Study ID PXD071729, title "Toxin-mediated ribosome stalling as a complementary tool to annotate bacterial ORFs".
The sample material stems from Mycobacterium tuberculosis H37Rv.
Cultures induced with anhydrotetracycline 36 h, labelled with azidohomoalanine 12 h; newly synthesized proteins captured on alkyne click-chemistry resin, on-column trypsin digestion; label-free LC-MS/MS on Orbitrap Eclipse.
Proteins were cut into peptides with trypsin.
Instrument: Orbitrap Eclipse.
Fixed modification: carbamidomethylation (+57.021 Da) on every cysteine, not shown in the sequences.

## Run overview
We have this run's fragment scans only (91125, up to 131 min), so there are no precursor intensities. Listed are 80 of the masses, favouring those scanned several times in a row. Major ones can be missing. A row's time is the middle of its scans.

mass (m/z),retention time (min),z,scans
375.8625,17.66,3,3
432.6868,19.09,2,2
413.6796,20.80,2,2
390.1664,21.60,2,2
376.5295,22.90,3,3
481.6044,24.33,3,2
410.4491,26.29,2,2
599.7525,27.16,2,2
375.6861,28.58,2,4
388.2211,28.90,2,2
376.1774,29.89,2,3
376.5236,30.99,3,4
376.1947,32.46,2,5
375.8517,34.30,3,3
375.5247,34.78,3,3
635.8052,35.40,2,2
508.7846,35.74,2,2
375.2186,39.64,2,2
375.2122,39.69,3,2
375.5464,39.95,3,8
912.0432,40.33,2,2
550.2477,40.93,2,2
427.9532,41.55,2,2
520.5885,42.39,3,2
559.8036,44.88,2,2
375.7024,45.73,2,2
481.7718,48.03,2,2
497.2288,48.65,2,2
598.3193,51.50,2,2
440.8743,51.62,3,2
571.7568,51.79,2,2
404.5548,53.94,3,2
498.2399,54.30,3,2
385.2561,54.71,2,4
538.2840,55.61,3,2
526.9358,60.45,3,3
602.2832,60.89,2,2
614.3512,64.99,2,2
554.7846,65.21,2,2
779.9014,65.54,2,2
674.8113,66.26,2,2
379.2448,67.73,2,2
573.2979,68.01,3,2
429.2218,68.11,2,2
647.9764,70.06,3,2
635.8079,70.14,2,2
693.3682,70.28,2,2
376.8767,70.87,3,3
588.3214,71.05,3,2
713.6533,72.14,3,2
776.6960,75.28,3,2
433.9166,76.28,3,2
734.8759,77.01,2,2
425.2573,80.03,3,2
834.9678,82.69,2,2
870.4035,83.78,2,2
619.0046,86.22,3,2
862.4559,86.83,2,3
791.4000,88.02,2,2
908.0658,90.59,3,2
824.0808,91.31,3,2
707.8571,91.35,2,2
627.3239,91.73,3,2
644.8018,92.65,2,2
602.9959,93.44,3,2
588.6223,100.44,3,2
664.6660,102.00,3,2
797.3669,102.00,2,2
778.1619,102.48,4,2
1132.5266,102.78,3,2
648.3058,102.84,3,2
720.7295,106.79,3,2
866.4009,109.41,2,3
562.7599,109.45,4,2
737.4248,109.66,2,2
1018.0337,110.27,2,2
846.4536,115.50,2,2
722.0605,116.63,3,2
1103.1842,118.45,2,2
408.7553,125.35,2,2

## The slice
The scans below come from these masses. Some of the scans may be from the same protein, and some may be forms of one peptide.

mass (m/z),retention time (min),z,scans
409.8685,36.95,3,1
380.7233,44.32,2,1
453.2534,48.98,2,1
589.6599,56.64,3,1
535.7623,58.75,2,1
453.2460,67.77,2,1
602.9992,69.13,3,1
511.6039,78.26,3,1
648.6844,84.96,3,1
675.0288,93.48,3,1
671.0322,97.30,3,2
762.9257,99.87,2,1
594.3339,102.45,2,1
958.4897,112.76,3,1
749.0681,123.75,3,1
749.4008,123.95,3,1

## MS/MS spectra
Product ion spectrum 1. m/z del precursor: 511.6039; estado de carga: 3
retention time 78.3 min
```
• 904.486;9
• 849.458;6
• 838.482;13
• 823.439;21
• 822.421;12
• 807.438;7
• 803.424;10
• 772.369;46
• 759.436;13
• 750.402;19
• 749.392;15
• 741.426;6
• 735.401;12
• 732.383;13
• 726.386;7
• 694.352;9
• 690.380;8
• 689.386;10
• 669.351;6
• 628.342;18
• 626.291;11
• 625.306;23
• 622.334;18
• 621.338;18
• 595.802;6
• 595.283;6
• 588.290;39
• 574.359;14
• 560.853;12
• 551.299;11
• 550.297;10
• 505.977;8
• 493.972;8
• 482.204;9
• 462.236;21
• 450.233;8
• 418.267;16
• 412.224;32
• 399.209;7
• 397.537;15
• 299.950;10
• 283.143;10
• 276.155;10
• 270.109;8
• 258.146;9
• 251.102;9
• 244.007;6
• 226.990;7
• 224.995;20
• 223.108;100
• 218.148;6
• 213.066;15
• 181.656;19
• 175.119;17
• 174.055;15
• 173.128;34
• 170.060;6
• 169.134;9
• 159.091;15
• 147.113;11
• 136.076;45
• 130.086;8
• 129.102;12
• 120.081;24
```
Sequences that fit:
- AHAGPPGPVQAFIDR - 0.90
From: KsdD-like steroid dehydrogenase Rv0785 (Rv0785, P71838) (or a close relative)
Fragment assignments:
```
• 904.486;9 none
• 849.458;6 none
• 838.482;13 none
• 823.439;21 none
• 822.421;12 none
• 807.438;7 none
• 803.424;10 none
• 772.369;46 none
• 759.436;13 none
• 750.402;19 none
• 749.392;15 y(6)
• 741.426;6 none
• 735.401;12 none
• 732.383;13 none
• 726.386;7 none
• 694.352;9 none
• 690.380;8 none
• 689.386;10 none
• 669.351;6 none
• 628.342;18 none
• 626.291;11 none
• 625.306;23 none
• 622.334;18 b(13)^2
• 621.338;18 y(5)
• 595.802;6 none
• 595.283;6 none
• 588.290;39 b(7)
• 574.359;14 none
• 560.853;12 none
• 551.299;11 none
• 550.297;10 y(4)
• 505.977;8 none
• 493.972;8 none
• 482.204;9 none
• 462.236;21 none
• 450.233;8 none
• 418.267;16 none
• 412.224;32 none
• 399.209;7 none
• 397.537;15 none
• 299.950;10 none
• 283.143;10 none
• 276.155;10 none
• 270.109;8 none
• 258.146;9 none
• 251.102;9 none
• 244.007;6 none
• 226.990;7 none
• 224.995;20 none
• 223.108;100 none
• 218.148;6 none
• 213.066;15 none
• 181.656;19 none
• 175.119;17 y(1)
• 174.055;15 none
• 173.128;34 none
• 170.060;6 none
• 169.134;9 none
• 159.091;15 none
• 147.113;11 none
• 136.076;45 none
• 130.086;8 none
• 129.102;12 none
• 120.081;24 immonium F
```

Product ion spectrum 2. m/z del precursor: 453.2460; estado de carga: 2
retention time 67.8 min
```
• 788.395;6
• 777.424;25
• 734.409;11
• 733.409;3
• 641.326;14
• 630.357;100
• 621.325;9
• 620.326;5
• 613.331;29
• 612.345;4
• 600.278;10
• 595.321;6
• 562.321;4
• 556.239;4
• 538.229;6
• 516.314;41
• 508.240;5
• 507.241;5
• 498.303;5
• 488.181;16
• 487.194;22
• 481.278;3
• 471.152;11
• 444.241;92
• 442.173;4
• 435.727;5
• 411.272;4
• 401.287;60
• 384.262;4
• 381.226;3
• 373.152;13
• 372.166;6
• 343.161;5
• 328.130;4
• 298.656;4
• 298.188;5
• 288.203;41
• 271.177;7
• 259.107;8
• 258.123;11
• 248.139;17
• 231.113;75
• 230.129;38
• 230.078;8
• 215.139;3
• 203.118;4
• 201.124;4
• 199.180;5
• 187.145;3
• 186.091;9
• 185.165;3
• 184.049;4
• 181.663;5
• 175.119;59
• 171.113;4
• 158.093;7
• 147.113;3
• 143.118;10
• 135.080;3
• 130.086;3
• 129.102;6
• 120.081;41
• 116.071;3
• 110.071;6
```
Sequences that fit:
- QFNDLLR - 0.99
From: Secreted protein (A4S10_00406, A0A045J2K4)
Fragment assignments:
```
• 788.395;6 none
• 777.424;25 y(6)
• 734.409;11 none
• 733.409;3 none
• 641.326;14 none
• 630.357;100 y(5)
• 621.325;9 none
• 620.326;5 none
• 613.331;29 y(5)-NH3
• 612.345;4 y(5)-H2O
• 600.278;10 b(5)-H2O
• 595.321;6 none
• 562.321;4 none
• 556.239;4 none
• 538.229;6 none
• 516.314;41 y(4)
• 508.240;5 none
• 507.241;5 none
• 498.303;5 y(4)-H2O
• 488.181;16 b(4)-NH3
• 487.194;22 b(4)-H2O
• 481.278;3 none
• 471.152;11 none
• 444.241;92 precursor-H2O^2
• 442.173;4 none
• 435.727;5 none
• 411.272;4 none
• 401.287;60 y(3)
• 384.262;4 y(3)-NH3
• 381.226;3 none
• 373.152;13 b(3)-NH3
• 372.166;6 b(3)-H2O
• 343.161;5 NDL internal
• 328.130;4 none
• 298.656;4 none
• 298.188;5 none
• 288.203;41 y(2)
• 271.177;7 y(2)-NH3
• 259.107;8 b(2)-NH3
• 258.123;11 b(2)-H2O
• 248.139;17 a(2)
• 231.113;75 none
• 230.129;38 none
• 230.078;8 ND internal
• 215.139;3 none
• 203.118;4 none
• 201.124;4 none
• 199.180;5 none
• 187.145;3 none
• 186.091;9 none
• 185.165;3 none
• 184.049;4 none
• 181.663;5 none
• 175.119;59 y(1)
• 171.113;4 none
• 158.093;7 y(1)-NH3
• 147.113;3 none
• 143.118;10 none
• 135.080;3 none
• 130.086;3 none
• 129.102;6 none
• 120.081;41 immonium F
• 116.071;3 none
• 110.071;6 none
```

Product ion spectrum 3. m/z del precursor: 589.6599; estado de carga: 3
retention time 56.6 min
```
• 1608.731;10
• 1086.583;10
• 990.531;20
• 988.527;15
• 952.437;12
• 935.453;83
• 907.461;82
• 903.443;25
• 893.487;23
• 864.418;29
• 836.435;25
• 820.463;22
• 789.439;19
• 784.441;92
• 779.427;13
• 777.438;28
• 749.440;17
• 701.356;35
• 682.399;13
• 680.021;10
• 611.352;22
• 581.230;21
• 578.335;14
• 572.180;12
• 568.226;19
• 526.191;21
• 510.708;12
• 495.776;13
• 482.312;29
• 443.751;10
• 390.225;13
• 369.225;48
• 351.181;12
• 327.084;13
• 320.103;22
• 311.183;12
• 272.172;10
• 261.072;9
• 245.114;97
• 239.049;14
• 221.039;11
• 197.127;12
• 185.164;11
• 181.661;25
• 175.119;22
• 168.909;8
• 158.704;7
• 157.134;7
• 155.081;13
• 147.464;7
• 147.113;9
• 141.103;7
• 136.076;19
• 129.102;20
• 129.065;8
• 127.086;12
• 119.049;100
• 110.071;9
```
Sequences that fit:
- GAAPGRPVAPGGPAELPPR - 0.99
From: Secreted protein (A4S10_00406, A0A045J2K4)
Fragment assignments:
```
• 1608.731;10 none
• 1086.583;10 none
• 990.531;20 y(10)
• 988.527;15 b(12)
• 952.437;12 none
• 935.453;83 none
• 907.461;82 none
• 903.443;25 none
• 893.487;23 y(9)
• 864.418;29 none
• 836.435;25 none
• 820.463;22 none
• 789.439;19 none
• 784.441;92 y(16)^2
• 779.427;13 y(7)
• 777.438;28 b(9)
• 749.440;17 a(9)
• 701.356;35 none
• 682.399;13 y(6)
• 680.021;10 none
• 611.352;22 y(5)
• 581.230;21 none
• 578.335;14 none
• 572.180;12 none
• 568.226;19 none
• 526.191;21 none
• 510.708;12 none
• 495.776;13 y(10)^2
• 482.312;29 y(4)
• 443.751;10 none
• 390.225;13 y(7)^2
• 369.225;48 y(3)
• 351.181;12 none
• 327.084;13 none
• 320.103;22 none
• 311.183;12 PGR internal
• 272.172;10 y(2)
• 261.072;9 none
• 245.114;97 none
• 239.049;14 none
• 221.039;11 none
• 197.127;12 none
• 185.164;11 none
• 181.661;25 none
• 175.119;22 y(1)
• 168.909;8 none
• 158.704;7 none
• 157.134;7 none
• 155.081;13 none
• 147.464;7 none
• 147.113;9 none
• 141.103;7 none
• 136.076;19 none
• 129.102;20 none
• 129.065;8 b(2)
• 127.086;12 none
• 119.049;100 none
• 110.071;9 none
```

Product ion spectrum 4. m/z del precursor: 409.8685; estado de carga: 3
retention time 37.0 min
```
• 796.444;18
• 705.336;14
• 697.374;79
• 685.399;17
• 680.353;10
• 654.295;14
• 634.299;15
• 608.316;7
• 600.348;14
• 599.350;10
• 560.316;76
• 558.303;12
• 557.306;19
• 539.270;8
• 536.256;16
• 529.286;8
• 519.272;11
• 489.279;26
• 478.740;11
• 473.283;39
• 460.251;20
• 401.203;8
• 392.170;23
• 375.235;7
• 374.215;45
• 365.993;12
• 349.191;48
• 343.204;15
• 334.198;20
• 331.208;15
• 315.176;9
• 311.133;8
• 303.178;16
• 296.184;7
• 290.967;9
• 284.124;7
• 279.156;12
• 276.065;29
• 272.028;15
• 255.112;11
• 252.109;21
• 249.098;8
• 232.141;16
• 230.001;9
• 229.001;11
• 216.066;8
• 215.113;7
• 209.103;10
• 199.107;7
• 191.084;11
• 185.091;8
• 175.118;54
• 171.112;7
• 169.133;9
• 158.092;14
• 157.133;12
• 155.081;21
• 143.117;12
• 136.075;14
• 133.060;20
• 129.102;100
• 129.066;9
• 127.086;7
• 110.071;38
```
Sequences that fit:
- GVDCVHANSLR - 0.99
From: KsdD-like steroid dehydrogenase Rv0785 (Rv0785, P71838)
Fragment assignments:
```
• 796.444;18 y(7)
• 705.336;14 none
• 697.374;79 y(6)
• 685.399;17 none
• 680.353;10 y(6)-NH3
• 654.295;14 none
• 634.299;15 none
• 608.316;7 none
• 600.348;14 none
• 599.350;10 none
• 560.316;76 y(5)
• 558.303;12 none
• 557.306;19 none
• 539.270;8 none
• 536.256;16 y(9)^2
• 529.286;8 none
• 519.272;11 none
• 489.279;26 y(4)
• 478.740;11 y(8)^2
• 473.283;39 none
• 460.251;20 none
• 401.203;8 none
• 392.170;23 none
• 375.235;7 y(3)
• 374.215;45 none
• 365.993;12 none
• 349.191;48 y(6)^2
• 343.204;15 none
• 334.198;20 none
• 331.208;15 none
• 315.176;9 none
• 311.133;8 none
• 303.178;16 none
• 296.184;7 none
• 290.967;9 none
• 284.124;7 none
• 279.156;12 none
• 276.065;29 DC internal
• 272.028;15 none
• 255.112;11 none
• 252.109;21 none
• 249.098;8 none
• 232.141;16 none
• 230.001;9 none
• 229.001;11 none
• 216.066;8 none
• 215.113;7 none
• 209.103;10 HA internal
• 199.107;7 none
• 191.084;11 none
• 185.091;8 none
• 175.118;54 y(1)
• 171.112;7 none
• 169.133;9 none
• 158.092;14 y(1)-NH3
• 157.133;12 none
• 155.081;21 none
• 143.117;12 none
• 136.075;14 none
• 133.060;20 none
• 129.102;100 a(2)
• 129.066;9 none
• 127.086;7 none
• 110.071;38 immonium H
```

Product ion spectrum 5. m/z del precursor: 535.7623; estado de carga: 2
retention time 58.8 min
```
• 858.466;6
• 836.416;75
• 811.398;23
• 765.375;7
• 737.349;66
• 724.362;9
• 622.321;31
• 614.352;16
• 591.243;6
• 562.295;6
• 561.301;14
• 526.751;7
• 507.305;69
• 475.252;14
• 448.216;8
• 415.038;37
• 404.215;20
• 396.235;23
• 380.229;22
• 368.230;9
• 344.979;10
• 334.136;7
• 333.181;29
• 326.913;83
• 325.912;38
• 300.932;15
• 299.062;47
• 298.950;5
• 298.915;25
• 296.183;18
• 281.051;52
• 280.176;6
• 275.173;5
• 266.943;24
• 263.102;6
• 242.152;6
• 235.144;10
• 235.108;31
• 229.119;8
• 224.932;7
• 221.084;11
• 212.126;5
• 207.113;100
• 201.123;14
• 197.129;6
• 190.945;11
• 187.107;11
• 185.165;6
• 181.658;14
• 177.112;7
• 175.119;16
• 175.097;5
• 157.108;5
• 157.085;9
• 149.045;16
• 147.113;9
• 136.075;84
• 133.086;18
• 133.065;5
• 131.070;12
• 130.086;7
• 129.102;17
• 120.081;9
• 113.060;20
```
Sequences that fit:
- AYVDFAAGEK - 0.99
From: KsdD-like steroid dehydrogenase Rv0785 (Rv0785, P71838) (or a close relative)
Fragment assignments:
```
• 858.466;6 none
• 836.416;75 y(8)
• 811.398;23 none
• 765.375;7 none
• 737.349;66 y(7)
• 724.362;9 none
• 622.321;31 y(6)
• 614.352;16 none
• 591.243;6 none
• 562.295;6 none
• 561.301;14 none
• 526.751;7 none
• 507.305;69 none
• 475.252;14 y(5)
• 448.216;8 none
• 415.038;37 none
• 404.215;20 y(4)
• 396.235;23 none
• 380.229;22 none
• 368.230;9 none
• 344.979;10 none
• 334.136;7 none
• 333.181;29 y(3)
• 326.913;83 none
• 325.912;38 none
• 300.932;15 none
• 299.062;47 none
• 298.950;5 none
• 298.915;25 none
• 296.183;18 none
• 281.051;52 none
• 280.176;6 none
• 275.173;5 none
• 266.943;24 none
• 263.102;6 none
• 242.152;6 none
• 235.144;10 none
• 235.108;31 b(2)
• 229.119;8 none
• 224.932;7 none
• 221.084;11 none
• 212.126;5 none
• 207.113;100 a(2)
• 201.123;14 none
• 197.129;6 none
• 190.945;11 none
• 187.107;11 none
• 185.165;6 none
• 181.658;14 none
• 177.112;7 none
• 175.119;16 none
• 175.097;5 none
• 157.108;5 none
• 157.085;9 none
• 149.045;16 none
• 147.113;9 y(1)
• 136.075;84 immonium Y
• 133.086;18 none
• 133.065;5 none
• 131.070;12 none
• 130.086;7 y(1)-NH3
• 129.102;17 y(1)-H2O
• 120.081;9 immonium F
• 113.060;20 none
```

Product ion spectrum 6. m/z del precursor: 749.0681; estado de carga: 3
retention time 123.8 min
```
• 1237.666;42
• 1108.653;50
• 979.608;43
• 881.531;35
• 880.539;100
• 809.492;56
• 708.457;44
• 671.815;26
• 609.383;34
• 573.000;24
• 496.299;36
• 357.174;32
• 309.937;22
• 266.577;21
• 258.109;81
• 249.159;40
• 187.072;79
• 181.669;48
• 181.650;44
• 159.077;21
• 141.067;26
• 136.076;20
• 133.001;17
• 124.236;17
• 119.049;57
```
Sequences that fit:
- GEAVYIFDLEEVATVIALHR - 0.99
From: Secreted protein (A4S10_00406, A0A045J2K4)
Fragment assignments:
```
• 1237.666;42 none
• 1108.653;50 y(10)
• 979.608;43 y(9)
• 881.531;35 none
• 880.539;100 y(8)
• 809.492;56 y(7)
• 708.457;44 y(6)
• 671.815;26 none
• 609.383;34 y(5)
• 573.000;24 none
• 496.299;36 y(4)
• 357.174;32 b(4)
• 309.937;22 none
• 266.577;21 none
• 258.109;81 b(3)
• 249.159;40 none
• 187.072;79 b(2)
• 181.669;48 none
• 181.650;44 none
• 159.077;21 a(2)
• 141.067;26 none
• 136.076;20 immonium Y
• 133.001;17 none
• 124.236;17 none
• 119.049;57 none
```

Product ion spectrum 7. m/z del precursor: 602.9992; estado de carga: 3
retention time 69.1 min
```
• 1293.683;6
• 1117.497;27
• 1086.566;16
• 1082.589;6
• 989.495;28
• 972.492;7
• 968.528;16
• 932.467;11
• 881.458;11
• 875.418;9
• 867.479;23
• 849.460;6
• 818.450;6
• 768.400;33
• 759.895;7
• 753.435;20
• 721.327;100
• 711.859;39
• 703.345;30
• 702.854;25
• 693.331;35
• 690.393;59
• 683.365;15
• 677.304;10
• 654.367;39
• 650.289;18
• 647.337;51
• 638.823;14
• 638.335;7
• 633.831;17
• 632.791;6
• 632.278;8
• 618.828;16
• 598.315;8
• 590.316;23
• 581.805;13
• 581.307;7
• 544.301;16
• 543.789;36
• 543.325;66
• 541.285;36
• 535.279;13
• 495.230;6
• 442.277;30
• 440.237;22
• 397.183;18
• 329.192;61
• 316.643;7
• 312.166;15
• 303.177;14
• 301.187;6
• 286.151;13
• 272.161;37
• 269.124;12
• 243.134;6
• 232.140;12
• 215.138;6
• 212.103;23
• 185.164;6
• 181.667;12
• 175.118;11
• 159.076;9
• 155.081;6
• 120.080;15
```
Sequences that fit:
- ASAVIVASGGIGGNHELVR - 0.90
From: KsdD-like steroid dehydrogenase Rv0785 (Rv0785, P71838) (or a close relative)
Fragment assignments:
```
• 1293.683;6 none
• 1117.497;27 none
• 1086.566;16 none
• 1082.589;6 none
• 989.495;28 none
• 972.492;7 none
• 968.528;16 none
• 932.467;11 none
• 881.458;11 y(8)
• 875.418;9 none
• 867.479;23 none
• 849.460;6 none
• 818.450;6 none
• 768.400;33 none
• 759.895;7 none
• 753.435;20 none
• 721.327;100 none
• 711.859;39 none
• 703.345;30 none
• 702.854;25 none
• 693.331;35 none
• 690.393;59 none
• 683.365;15 y(14)^2
• 677.304;10 none
• 654.367;39 none
• 650.289;18 none
• 647.337;51 none
• 638.823;14 none
• 638.335;7 none
• 633.831;17 y(13)^2
• 632.791;6 none
• 632.278;8 none
• 618.828;16 none
• 598.315;8 y(12)^2
• 590.316;23 none
• 581.805;13 none
• 581.307;7 none
• 544.301;16 none
• 543.789;36 none
• 543.325;66 none
• 541.285;36 none
• 535.279;13 none
• 495.230;6 none
• 442.277;30 none
• 440.237;22 none
• 397.183;18 none
• 329.192;61 none
• 316.643;7 none
• 312.166;15 none
• 303.177;14 none
• 301.187;6 none
• 286.151;13 none
• 272.161;37 none
• 269.124;12 none
• 243.134;6 none
• 232.140;12 none
• 215.138;6 none
• 212.103;23 b(3)-H2O
• 185.164;6 none
• 181.667;12 none
• 175.118;11 y(1)
• 159.076;9 b(2)
• 155.081;6 none
• 120.080;15 none
```
Probably mixed in: TGIIEGGPNTNVLTHAGR/3 at m/z 602.99, with 232.140 y(2) | 272.161 b(3) | 303.177 y(3) | 440.237 y(4) | 541.285 y(5) | 654.367 y(6) | 753.435 y(7) | 867.479 y(8) | 968.528 y(9)

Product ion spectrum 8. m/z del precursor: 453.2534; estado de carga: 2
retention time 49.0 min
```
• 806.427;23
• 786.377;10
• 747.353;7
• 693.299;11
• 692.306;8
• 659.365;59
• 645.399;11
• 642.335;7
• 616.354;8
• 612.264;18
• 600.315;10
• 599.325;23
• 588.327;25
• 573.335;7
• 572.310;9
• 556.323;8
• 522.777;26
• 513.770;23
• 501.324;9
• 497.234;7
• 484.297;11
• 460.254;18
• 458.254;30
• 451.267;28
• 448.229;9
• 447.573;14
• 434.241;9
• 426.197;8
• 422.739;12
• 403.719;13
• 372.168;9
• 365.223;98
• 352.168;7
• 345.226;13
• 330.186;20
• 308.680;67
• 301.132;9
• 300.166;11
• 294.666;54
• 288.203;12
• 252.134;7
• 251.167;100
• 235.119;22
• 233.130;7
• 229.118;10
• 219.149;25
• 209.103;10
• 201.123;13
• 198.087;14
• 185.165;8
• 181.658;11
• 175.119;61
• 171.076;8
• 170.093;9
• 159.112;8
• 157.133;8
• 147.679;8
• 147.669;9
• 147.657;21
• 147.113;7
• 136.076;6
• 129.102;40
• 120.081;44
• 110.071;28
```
Sequences that fit:
- VFAHYLR - 0.99
From: Diaminopimelate epimerase (dapF, P9WP19)
Fragment assignments:
```
• 806.427;23 y(6)
• 786.377;10 none
• 747.353;7 none
• 693.299;11 none
• 692.306;8 none
• 659.365;59 y(5)
• 645.399;11 none
• 642.335;7 y(5)-NH3
• 616.354;8 none
• 612.264;18 none
• 600.315;10 none
• 599.325;23 none
• 588.327;25 y(4)
• 573.335;7 none
• 572.310;9 none
• 556.323;8 none
• 522.777;26 none
• 513.770;23 none
• 501.324;9 none
• 497.234;7 none
• 484.297;11 none
• 460.254;18 none
• 458.254;30 none
• 451.267;28 y(3)
• 448.229;9 none
• 447.573;14 none
• 434.241;9 y(3)-NH3
• 426.197;8 none
• 422.739;12 none
• 403.719;13 y(6)^2
• 372.168;9 AHY internal
• 365.223;98 none
• 352.168;7 none
• 345.226;13 none
• 330.186;20 y(5)^2
• 308.680;67 none
• 301.132;9 none
• 300.166;11 b(3)-H2O
• 294.666;54 y(4)^2
• 288.203;12 y(2)
• 252.134;7 none
• 251.167;100 none
• 235.119;22 none
• 233.130;7 none
• 229.118;10 none
• 219.149;25 a(2)
• 209.103;10 none
• 201.123;13 none
• 198.087;14 none
• 185.165;8 none
• 181.658;11 none
• 175.119;61 y(1)
• 171.076;8 none
• 170.093;9 none
• 159.112;8 none
• 157.133;8 none
• 147.679;8 none
• 147.669;9 none
• 147.657;21 none
• 147.113;7 none
• 136.076;6 immonium Y
• 129.102;40 none
• 120.081;44 immonium F
• 110.071;28 immonium H
```

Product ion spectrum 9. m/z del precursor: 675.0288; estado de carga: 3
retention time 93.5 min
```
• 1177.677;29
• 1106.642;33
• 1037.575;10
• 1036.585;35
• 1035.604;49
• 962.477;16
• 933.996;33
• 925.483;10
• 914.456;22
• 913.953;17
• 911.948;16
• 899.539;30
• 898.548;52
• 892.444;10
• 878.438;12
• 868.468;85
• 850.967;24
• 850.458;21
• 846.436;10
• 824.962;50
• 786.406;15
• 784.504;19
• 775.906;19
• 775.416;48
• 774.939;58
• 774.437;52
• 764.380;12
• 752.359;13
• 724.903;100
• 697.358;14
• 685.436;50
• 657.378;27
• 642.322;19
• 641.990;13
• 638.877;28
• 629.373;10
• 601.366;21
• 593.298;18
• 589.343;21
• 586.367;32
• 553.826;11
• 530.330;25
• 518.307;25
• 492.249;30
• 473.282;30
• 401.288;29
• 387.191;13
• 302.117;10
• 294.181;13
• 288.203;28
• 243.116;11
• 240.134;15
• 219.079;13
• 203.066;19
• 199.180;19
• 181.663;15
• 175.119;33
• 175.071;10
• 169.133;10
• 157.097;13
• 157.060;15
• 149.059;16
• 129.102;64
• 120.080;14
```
Sequences that fit:
- GVMSTVGDVAAHNVVLGQIR - 0.99
From: Secreted protein (A4S10_00406, A0A045J2K4)
Fragment assignments:
```
• 1177.677;29 y(11)
• 1106.642;33 y(10)
• 1037.575;10 none
• 1036.585;35 none
• 1035.604;49 y(9)
• 962.477;16 none
• 933.996;33 y(18)^2
• 925.483;10 y(18)-NH3^2
• 914.456;22 none
• 913.953;17 none
• 911.948;16 none
• 899.539;30 none
• 898.548;52 y(8)
• 892.444;10 none
• 878.438;12 none
• 868.468;85 y(17)^2
• 850.967;24 none
• 850.458;21 none
• 846.436;10 none
• 824.962;50 y(16)^2
• 786.406;15 none
• 784.504;19 y(7)
• 775.906;19 b(16)^2
• 775.416;48 none
• 774.939;58 y(15)^2 isotope
• 774.437;52 y(15)^2
• 764.380;12 none
• 752.359;13 none
• 724.903;100 y(14)^2
• 697.358;14 none
• 685.436;50 y(6)
• 657.378;27 none
• 642.322;19 none
• 641.990;13 none
• 638.877;28 y(12)^2
• 629.373;10 none
• 601.366;21 none
• 593.298;18 none
• 589.343;21 y(11)^2
• 586.367;32 y(5)
• 553.826;11 y(10)^2
• 530.330;25 none
• 518.307;25 y(9)^2
• 492.249;30 none
• 473.282;30 y(4)
• 401.288;29 none
• 387.191;13 none
• 302.117;10 none
• 294.181;13 none
• 288.203;28 y(2)
• 243.116;11 none
• 240.134;15 none
• 219.079;13 MS internal
• 203.066;19 none
• 199.180;19 none
• 181.663;15 none
• 175.119;33 y(1)
• 175.071;10 none
• 169.133;10 none
• 157.097;13 b(2)
• 157.060;15 none
• 149.059;16 none
• 129.102;64 a(2)
• 120.080;14 none
```

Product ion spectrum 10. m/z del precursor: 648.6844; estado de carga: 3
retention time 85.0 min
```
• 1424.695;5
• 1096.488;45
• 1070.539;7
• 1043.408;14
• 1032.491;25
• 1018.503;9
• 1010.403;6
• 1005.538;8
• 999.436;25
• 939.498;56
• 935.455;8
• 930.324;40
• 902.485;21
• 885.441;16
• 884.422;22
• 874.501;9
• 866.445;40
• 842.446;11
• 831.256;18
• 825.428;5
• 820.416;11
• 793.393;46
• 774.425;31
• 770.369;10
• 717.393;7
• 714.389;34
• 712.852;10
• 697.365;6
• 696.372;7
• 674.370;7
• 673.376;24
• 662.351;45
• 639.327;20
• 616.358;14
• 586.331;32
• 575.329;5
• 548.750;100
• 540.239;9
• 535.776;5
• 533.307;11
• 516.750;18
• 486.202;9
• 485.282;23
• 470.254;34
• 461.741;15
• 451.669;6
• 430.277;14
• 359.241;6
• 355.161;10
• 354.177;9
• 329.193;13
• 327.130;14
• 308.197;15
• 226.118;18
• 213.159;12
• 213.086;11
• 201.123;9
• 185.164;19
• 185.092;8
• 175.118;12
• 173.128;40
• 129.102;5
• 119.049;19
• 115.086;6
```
Sequences that fit:
- VLPPLPQEMPQQTGVGPR - 0.99
From: Secreted protein (A4S10_00406, A0A045J2K4)
Fragment assignments:
```
• 1424.695;5 y(13)
• 1096.488;45 none
• 1070.539;7 y(10)
• 1043.408;14 none
• 1032.491;25 none
• 1018.503;9 none
• 1010.403;6 none
• 1005.538;8 b(9)
• 999.436;25 none
• 939.498;56 y(9)
• 935.455;8 none
• 930.324;40 none
• 902.485;21 none
• 885.441;16 none
• 884.422;22 none
• 874.501;9 b(8)
• 866.445;40 y(16)^2
• 842.446;11 y(8)
• 831.256;18 none
• 825.428;5 none
• 820.416;11 none
• 793.393;46 none
• 774.425;31 none
• 770.369;10 none
• 717.393;7 none
• 714.389;34 y(7)
• 712.852;10 y(13)^2
• 697.365;6 y(7)-NH3
• 696.372;7 y(7)-H2O
• 674.370;7 none
• 673.376;24 none
• 662.351;45 PPLPQE internal
• 639.327;20 none
• 616.358;14 none
• 586.331;32 y(6)
• 575.329;5 none
• 548.750;100 none
• 540.239;9 none
• 535.776;5 y(10)^2
• 533.307;11 PPLPQ internal
• 516.750;18 none
• 486.202;9 PQEM internal
• 485.282;23 y(5)
• 470.254;34 y(9)^2
• 461.741;15 y(9)-NH3^2
• 451.669;6 none
• 430.277;14 none
• 359.241;6 none
• 355.161;10 PQE internal
• 354.177;9 PQQ internal
• 329.193;13 y(3)
• 327.130;14 none
• 308.197;15 LPP internal
• 226.118;18 none
• 213.159;12 b(2)
• 213.086;11 none
• 201.123;9 none
• 185.164;19 a(2)
• 185.092;8 none
• 175.118;12 y(1)
• 173.128;40 none
• 129.102;5 none
• 119.049;19 none
• 115.086;6 none
```
Probably mixed in: DDGM(+15.99)HGSDVIQTGWALAR/3 at m/z 648.97, with 359.241 y(3) | 430.277 y(4) | 616.358 y(5) | 673.376 y(6) | 774.425 y(7) | 831.256 b(8) | 902.485 y(8) | 930.324 b(9) | 1043.408 b(10)

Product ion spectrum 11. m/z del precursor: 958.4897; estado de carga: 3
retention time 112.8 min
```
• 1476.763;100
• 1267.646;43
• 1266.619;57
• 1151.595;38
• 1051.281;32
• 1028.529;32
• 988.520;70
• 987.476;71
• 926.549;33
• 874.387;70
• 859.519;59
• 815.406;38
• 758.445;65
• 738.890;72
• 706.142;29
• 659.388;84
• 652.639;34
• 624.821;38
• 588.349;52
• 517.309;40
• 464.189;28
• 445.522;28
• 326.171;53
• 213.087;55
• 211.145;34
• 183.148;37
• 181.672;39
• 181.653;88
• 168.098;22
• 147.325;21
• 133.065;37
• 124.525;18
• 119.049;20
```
Sequences that fit:
- ELVAAM(+15.99)NELPDVVPLDYETVAAAVTAR - 0.90
From: KsdD-like steroid dehydrogenase Rv0785 (Rv0785, P71838) (or a close relative)
Fragment assignments:
```
• 1476.763;100 y(14)
• 1267.646;43 none
• 1266.619;57 y(12)
• 1151.595;38 y(11)
• 1051.281;32 none
• 1028.529;32 none
• 988.520;70 none
• 987.476;71 b(9)
• 926.549;33 none
• 874.387;70 b(8)
• 859.519;59 none
• 815.406;38 none
• 758.445;65 y(8)
• 738.890;72 y(14)^2
• 706.142;29 none
• 659.388;84 y(7)
• 652.639;34 none
• 624.821;38 y(12)-H2O^2
• 588.349;52 y(6)
• 517.309;40 y(5)
• 464.189;28 none
• 445.522;28 none
• 326.171;53 LPD internal
• 213.087;55 PD internal
• 211.145;34 LP internal
• 183.148;37 LP-CO internal
• 181.672;39 none
• 181.653;88 none
• 168.098;22 none
• 147.325;21 none
• 133.065;37 none
• 124.525;18 none
• 119.049;20 none
```

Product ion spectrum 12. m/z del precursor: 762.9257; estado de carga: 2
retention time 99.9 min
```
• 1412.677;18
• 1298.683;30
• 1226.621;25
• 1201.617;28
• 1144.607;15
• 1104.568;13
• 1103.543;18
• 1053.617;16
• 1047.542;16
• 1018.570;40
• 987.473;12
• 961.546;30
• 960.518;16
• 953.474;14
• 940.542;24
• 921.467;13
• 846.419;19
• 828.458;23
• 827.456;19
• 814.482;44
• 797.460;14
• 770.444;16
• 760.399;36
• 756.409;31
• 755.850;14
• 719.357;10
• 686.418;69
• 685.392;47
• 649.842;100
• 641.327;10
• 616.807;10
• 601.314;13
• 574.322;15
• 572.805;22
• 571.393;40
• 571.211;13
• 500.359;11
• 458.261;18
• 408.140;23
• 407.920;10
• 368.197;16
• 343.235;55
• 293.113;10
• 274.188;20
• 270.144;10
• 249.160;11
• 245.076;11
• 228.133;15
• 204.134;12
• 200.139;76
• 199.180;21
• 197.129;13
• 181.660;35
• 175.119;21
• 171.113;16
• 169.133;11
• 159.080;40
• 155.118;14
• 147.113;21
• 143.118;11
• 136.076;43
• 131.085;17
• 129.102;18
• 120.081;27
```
Sequences that fit:
- IIPGPSSLWLDAAGK - 0.99
From: KsdD-like steroid dehydrogenase Rv0785 (Rv0785, P71838) (or a close relative)
Fragment assignments:
```
• 1412.677;18 none
• 1298.683;30 y(13)
• 1226.621;25 none
• 1201.617;28 y(12)
• 1144.607;15 y(11)
• 1104.568;13 none
• 1103.543;18 none
• 1053.617;16 none
• 1047.542;16 y(10)
• 1018.570;40 none
• 987.473;12 none
• 961.546;30 none
• 960.518;16 y(9)
• 953.474;14 none
• 940.542;24 none
• 921.467;13 none
• 846.419;19 none
• 828.458;23 none
• 827.456;19 none
• 814.482;44 none
• 797.460;14 none
• 770.444;16 none
• 760.399;36 y(7)
• 756.409;31 none
• 755.850;14 none
• 719.357;10 none
• 686.418;69 none
• 685.392;47 none
• 649.842;100 y(13)^2
• 641.327;10 y(13)-NH3^2
• 616.807;10 none
• 601.314;13 y(12)^2
• 574.322;15 y(6)
• 572.805;22 y(11)^2
• 571.393;40 none
• 571.211;13 none
• 500.359;11 none
• 458.261;18 none
• 408.140;23 none
• 407.920;10 none
• 368.197;16 none
• 343.235;55 none
• 293.113;10 none
• 274.188;20 none
• 270.144;10 none
• 249.160;11 none
• 245.076;11 none
• 228.133;15 none
• 204.134;12 y(2)
• 200.139;76 none
• 199.180;21 a(2)
• 197.129;13 none
• 181.660;35 none
• 175.119;21 none
• 171.113;16 none
• 169.133;11 none
• 159.080;40 none
• 155.118;14 none
• 147.113;21 y(1)
• 143.118;11 none
• 136.076;43 none
• 131.085;17 none
• 129.102;18 y(1)-H2O
• 120.081;27 none
```

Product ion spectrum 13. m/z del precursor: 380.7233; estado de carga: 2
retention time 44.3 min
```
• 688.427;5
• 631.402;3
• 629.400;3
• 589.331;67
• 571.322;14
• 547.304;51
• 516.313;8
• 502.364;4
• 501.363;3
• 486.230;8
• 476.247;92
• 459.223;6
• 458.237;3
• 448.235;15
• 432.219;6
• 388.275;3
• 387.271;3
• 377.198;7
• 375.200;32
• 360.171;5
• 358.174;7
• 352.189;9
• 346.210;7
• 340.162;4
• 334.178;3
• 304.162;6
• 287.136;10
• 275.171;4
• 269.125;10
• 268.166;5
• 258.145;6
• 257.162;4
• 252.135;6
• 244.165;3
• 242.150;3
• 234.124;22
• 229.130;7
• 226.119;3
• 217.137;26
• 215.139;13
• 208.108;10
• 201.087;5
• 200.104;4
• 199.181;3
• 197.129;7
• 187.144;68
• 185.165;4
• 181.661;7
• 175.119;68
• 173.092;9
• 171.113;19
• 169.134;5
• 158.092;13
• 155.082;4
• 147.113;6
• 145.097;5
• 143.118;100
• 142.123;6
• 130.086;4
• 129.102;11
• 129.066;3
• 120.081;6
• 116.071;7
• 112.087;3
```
Sequences that fit:
- MIGIAQK - 0.90
- GLLTAER selected as M+1 - 0.05
From: KsdD-like steroid dehydrogenase Rv0785 (Rv0785, P71838) (or a close relative)
Fragment assignments under the best match:
```
• 688.427;5 none
• 631.402;3 none
• 629.400;3 y(6)
• 589.331;67 none
• 571.322;14 none
• 547.304;51 none
• 516.313;8 y(5)
• 502.364;4 none
• 501.363;3 none
• 486.230;8 none
• 476.247;92 none
• 459.223;6 none
• 458.237;3 none
• 448.235;15 none
• 432.219;6 none
• 388.275;3 none
• 387.271;3 none
• 377.198;7 none
• 375.200;32 none
• 360.171;5 none
• 358.174;7 none
• 352.189;9 none
• 346.210;7 y(3)
• 340.162;4 none
• 334.178;3 none
• 304.162;6 none
• 287.136;10 none
• 275.171;4 y(2)
• 269.125;10 none
• 268.166;5 none
• 258.145;6 y(2)-NH3
• 257.162;4 y(2)-H2O
• 252.135;6 none
• 244.165;3 none
• 242.150;3 none
• 234.124;22 none
• 229.130;7 none
• 226.119;3 none
• 217.137;26 a(2)
• 215.139;13 none
• 208.108;10 none
• 201.087;5 none
• 200.104;4 none
• 199.181;3 none
• 197.129;7 none
• 187.144;68 none
• 185.165;4 none
• 181.661;7 none
• 175.119;68 none
• 173.092;9 none
• 171.113;19 none
• 169.134;5 none
• 158.092;13 none
• 155.082;4 none
• 147.113;6 y(1)
• 145.097;5 none
• 143.118;100 none
• 142.123;6 none
• 130.086;4 y(1)-NH3
• 129.102;11 y(1)-H2O
• 129.066;3 none
• 120.081;6 none
• 116.071;7 none
• 112.087;3 none
```

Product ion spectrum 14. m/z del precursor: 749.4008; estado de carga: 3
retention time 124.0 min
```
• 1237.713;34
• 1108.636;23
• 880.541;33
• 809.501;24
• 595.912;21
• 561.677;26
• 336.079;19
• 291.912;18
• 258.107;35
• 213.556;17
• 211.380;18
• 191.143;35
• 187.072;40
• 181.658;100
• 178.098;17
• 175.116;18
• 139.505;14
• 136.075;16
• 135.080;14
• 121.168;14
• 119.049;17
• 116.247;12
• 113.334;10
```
Sequences that fit:
- GEAVYIFDLEEVATVIALHR selected as M+1 - 0.90
From: Secreted protein (A4S10_00406, A0A045J2K4)
Fragment assignments:
```
• 1237.713;34 y(11)
• 1108.636;23 y(10)
• 880.541;33 y(8)
• 809.501;24 y(7)
• 595.912;21 none
• 561.677;26 none
• 336.079;19 none
• 291.912;18 none
• 258.107;35 b(3)
• 213.556;17 none
• 211.380;18 none
• 191.143;35 none
• 187.072;40 b(2)
• 181.658;100 none
• 178.098;17 none
• 175.116;18 y(1)
• 139.505;14 none
• 136.075;16 immonium Y
• 135.080;14 none
• 121.168;14 none
• 119.049;17 none
• 116.247;12 none
• 113.334;10 none
```

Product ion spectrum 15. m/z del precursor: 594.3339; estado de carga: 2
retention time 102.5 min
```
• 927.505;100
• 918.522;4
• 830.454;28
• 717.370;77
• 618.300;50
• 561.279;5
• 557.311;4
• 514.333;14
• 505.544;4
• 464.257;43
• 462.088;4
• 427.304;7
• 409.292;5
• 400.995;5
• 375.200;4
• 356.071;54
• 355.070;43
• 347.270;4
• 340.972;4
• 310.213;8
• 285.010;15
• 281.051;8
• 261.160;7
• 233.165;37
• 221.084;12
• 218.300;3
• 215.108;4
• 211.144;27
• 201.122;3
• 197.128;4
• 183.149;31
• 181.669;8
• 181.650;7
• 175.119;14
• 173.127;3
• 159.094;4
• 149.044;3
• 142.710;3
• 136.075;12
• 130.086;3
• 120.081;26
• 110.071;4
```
Sequences that fit:
- IFPLVGWAER - 0.99
From: KsdD-like steroid dehydrogenase Rv0785 (Rv0785, P71838) (or a close relative)
Fragment assignments:
```
• 927.505;100 y(8)
• 918.522;4 none
• 830.454;28 y(7)
• 717.370;77 y(6)
• 618.300;50 y(5)
• 561.279;5 y(4)
• 557.311;4 none
• 514.333;14 none
• 505.544;4 none
• 464.257;43 y(8)^2
• 462.088;4 none
• 427.304;7 none
• 409.292;5 none
• 400.995;5 none
• 375.200;4 y(3)
• 356.071;54 none
• 355.070;43 none
• 347.270;4 none
• 340.972;4 none
• 310.213;8 PLV internal
• 285.010;15 none
• 281.051;8 none
• 261.160;7 b(2)
• 233.165;37 a(2)
• 221.084;12 none
• 218.300;3 none
• 215.108;4 none
• 211.144;27 PL internal
• 201.122;3 none
• 197.128;4 none
• 183.149;31 PL-CO internal
• 181.669;8 none
• 181.650;7 none
• 175.119;14 y(1)
• 173.127;3 none
• 159.094;4 immonium W
• 149.044;3 none
• 142.710;3 none
• 136.075;12 none
• 130.086;3 none
• 120.081;26 immonium F
• 110.071;4 none
```

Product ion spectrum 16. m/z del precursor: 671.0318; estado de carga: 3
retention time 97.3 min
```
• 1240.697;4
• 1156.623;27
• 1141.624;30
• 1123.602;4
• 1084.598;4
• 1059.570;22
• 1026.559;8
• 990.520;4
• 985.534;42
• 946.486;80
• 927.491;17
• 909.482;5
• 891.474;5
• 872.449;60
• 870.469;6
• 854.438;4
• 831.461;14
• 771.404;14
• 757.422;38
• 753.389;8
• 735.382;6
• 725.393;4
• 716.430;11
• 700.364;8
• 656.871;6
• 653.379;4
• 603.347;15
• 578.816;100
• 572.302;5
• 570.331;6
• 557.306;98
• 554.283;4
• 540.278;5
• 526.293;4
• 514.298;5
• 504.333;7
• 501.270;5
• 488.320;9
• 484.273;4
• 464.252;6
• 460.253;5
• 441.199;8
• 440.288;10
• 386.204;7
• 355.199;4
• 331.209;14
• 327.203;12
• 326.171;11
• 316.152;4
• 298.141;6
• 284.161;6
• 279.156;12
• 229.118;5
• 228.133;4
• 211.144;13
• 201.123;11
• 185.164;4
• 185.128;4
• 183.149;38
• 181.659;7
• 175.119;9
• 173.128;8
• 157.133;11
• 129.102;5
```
Sequences that fit:
- VTTAGAAQAVGVLDSLPEGVR - 0.99
From: Diaminopimelate epimerase (dapF, P9WP19)
Fragment assignments:
```
• 1240.697;4 y(12)
• 1156.623;27 none
• 1141.624;30 y(11)
• 1123.602;4 none
• 1084.598;4 y(10)
• 1059.570;22 none
• 1026.559;8 b(12)
• 990.520;4 none
• 985.534;42 y(9)
• 946.486;80 none
• 927.491;17 b(11)
• 909.482;5 b(11)-H2O
• 891.474;5 none
• 872.449;60 y(8)
• 870.469;6 b(10)
• 854.438;4 y(8)-H2O
• 831.461;14 none
• 771.404;14 b(9)
• 757.422;38 y(7)
• 753.389;8 b(9)-H2O
• 735.382;6 none
• 725.393;4 none
• 716.430;11 none
• 700.364;8 b(8)
• 656.871;6 none
• 653.379;4 none
• 603.347;15 none
• 578.816;100 none
• 572.302;5 b(7)
• 570.331;6 none
• 557.306;98 y(5)
• 554.283;4 none
• 540.278;5 y(5)-NH3
• 526.293;4 none
• 514.298;5 none
• 504.333;7 none
• 501.270;5 b(6)
• 488.320;9 none
• 484.273;4 none
• 464.252;6 none
• 460.253;5 y(4)
• 441.199;8 none
• 440.288;10 none
• 386.204;7 none
• 355.199;4 b(4)-H2O
• 331.209;14 y(3)
• 327.203;12 AVGV internal
• 326.171;11 none
• 316.152;4 LDS internal
• 298.141;6 LDS-H2O internal
• 284.161;6 b(3)-H2O
• 279.156;12 y(5)^2
• 229.118;5 LD internal
• 228.133;4 AVG internal
• 211.144;13 LP internal
• 201.123;11 b(2)
• 185.164;4 none
• 185.128;4 none
• 183.149;38 LP-CO internal
• 181.659;7 none
• 175.119;9 y(1)
• 173.128;8 a(2)
• 157.133;11 none
• 129.102;5 none
```

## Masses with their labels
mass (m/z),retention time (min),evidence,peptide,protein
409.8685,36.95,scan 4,GVDCVHANSLR,Rv0785
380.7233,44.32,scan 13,MIGIAQK,Rv0785 (or a close relative)
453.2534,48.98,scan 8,VFAHYLR,dapF
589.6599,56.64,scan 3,GAAPGRPVAPGGPAELPPR,Secreted protein (A0A045J2K4)
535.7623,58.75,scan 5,AYVDFAAGEK,Rv0785 (or a close relative)
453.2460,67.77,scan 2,QFNDLLR,Secreted protein (A0A045J2K4)
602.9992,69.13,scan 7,ASAVIVASGGIGGNHELVR,Rv0785 (or a close relative)
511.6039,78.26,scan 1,AHAGPPGPVQAFIDR,Rv0785 (or a close relative)
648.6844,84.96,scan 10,VLPPLPQEMPQQTGVGPR,Secreted protein (A0A045J2K4)
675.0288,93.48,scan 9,GVMSTVGDVAAHNVVLGQIR,Secreted protein (A0A045J2K4)
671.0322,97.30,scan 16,VTTAGAAQAVGVLDSLPEGVR,dapF
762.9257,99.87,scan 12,IIPGPSSLWLDAAGK,Rv0785 (or a close relative)
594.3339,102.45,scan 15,IFPLVGWAER,Rv0785 (or a close relative)
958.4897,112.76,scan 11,ELVAAM(+15.99)NELPDVVPLDYETVAAAVTAR,Rv0785 (or a close relative)
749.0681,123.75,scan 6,GEAVYIFDLEEVATVIALHR,Secreted protein (A0A045J2K4)
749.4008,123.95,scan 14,GEAVYIFDLEEVATVIALHR selected as M+1,Secreted protein (A0A045J2K4)

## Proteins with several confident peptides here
- Scans 1, 4, 5, 7, 11, 12, 13 and 15: 8 peptides of KsdD-like steroid dehydrogenase Rv0785 (Rv0785, P71838). These scans cover residues 113-122, 133-142, 230-248, 274-280, 312-326 and 390-442 of its 566 residues. 7 of the peptides could also come from a close relative.
- Scans 2, 3, 6, 9, 10 and 14: 5 peptides of Secreted protein (A4S10_00406, A0A045J2K4). These scans cover residues 59-98 and 191-234 of its 284 residues.
- Scans 8 and 16: 2 peptides of Diaminopimelate epimerase (dapF, P9WP19). These scans cover residues 48-68 and 93-99 of its 289 residues.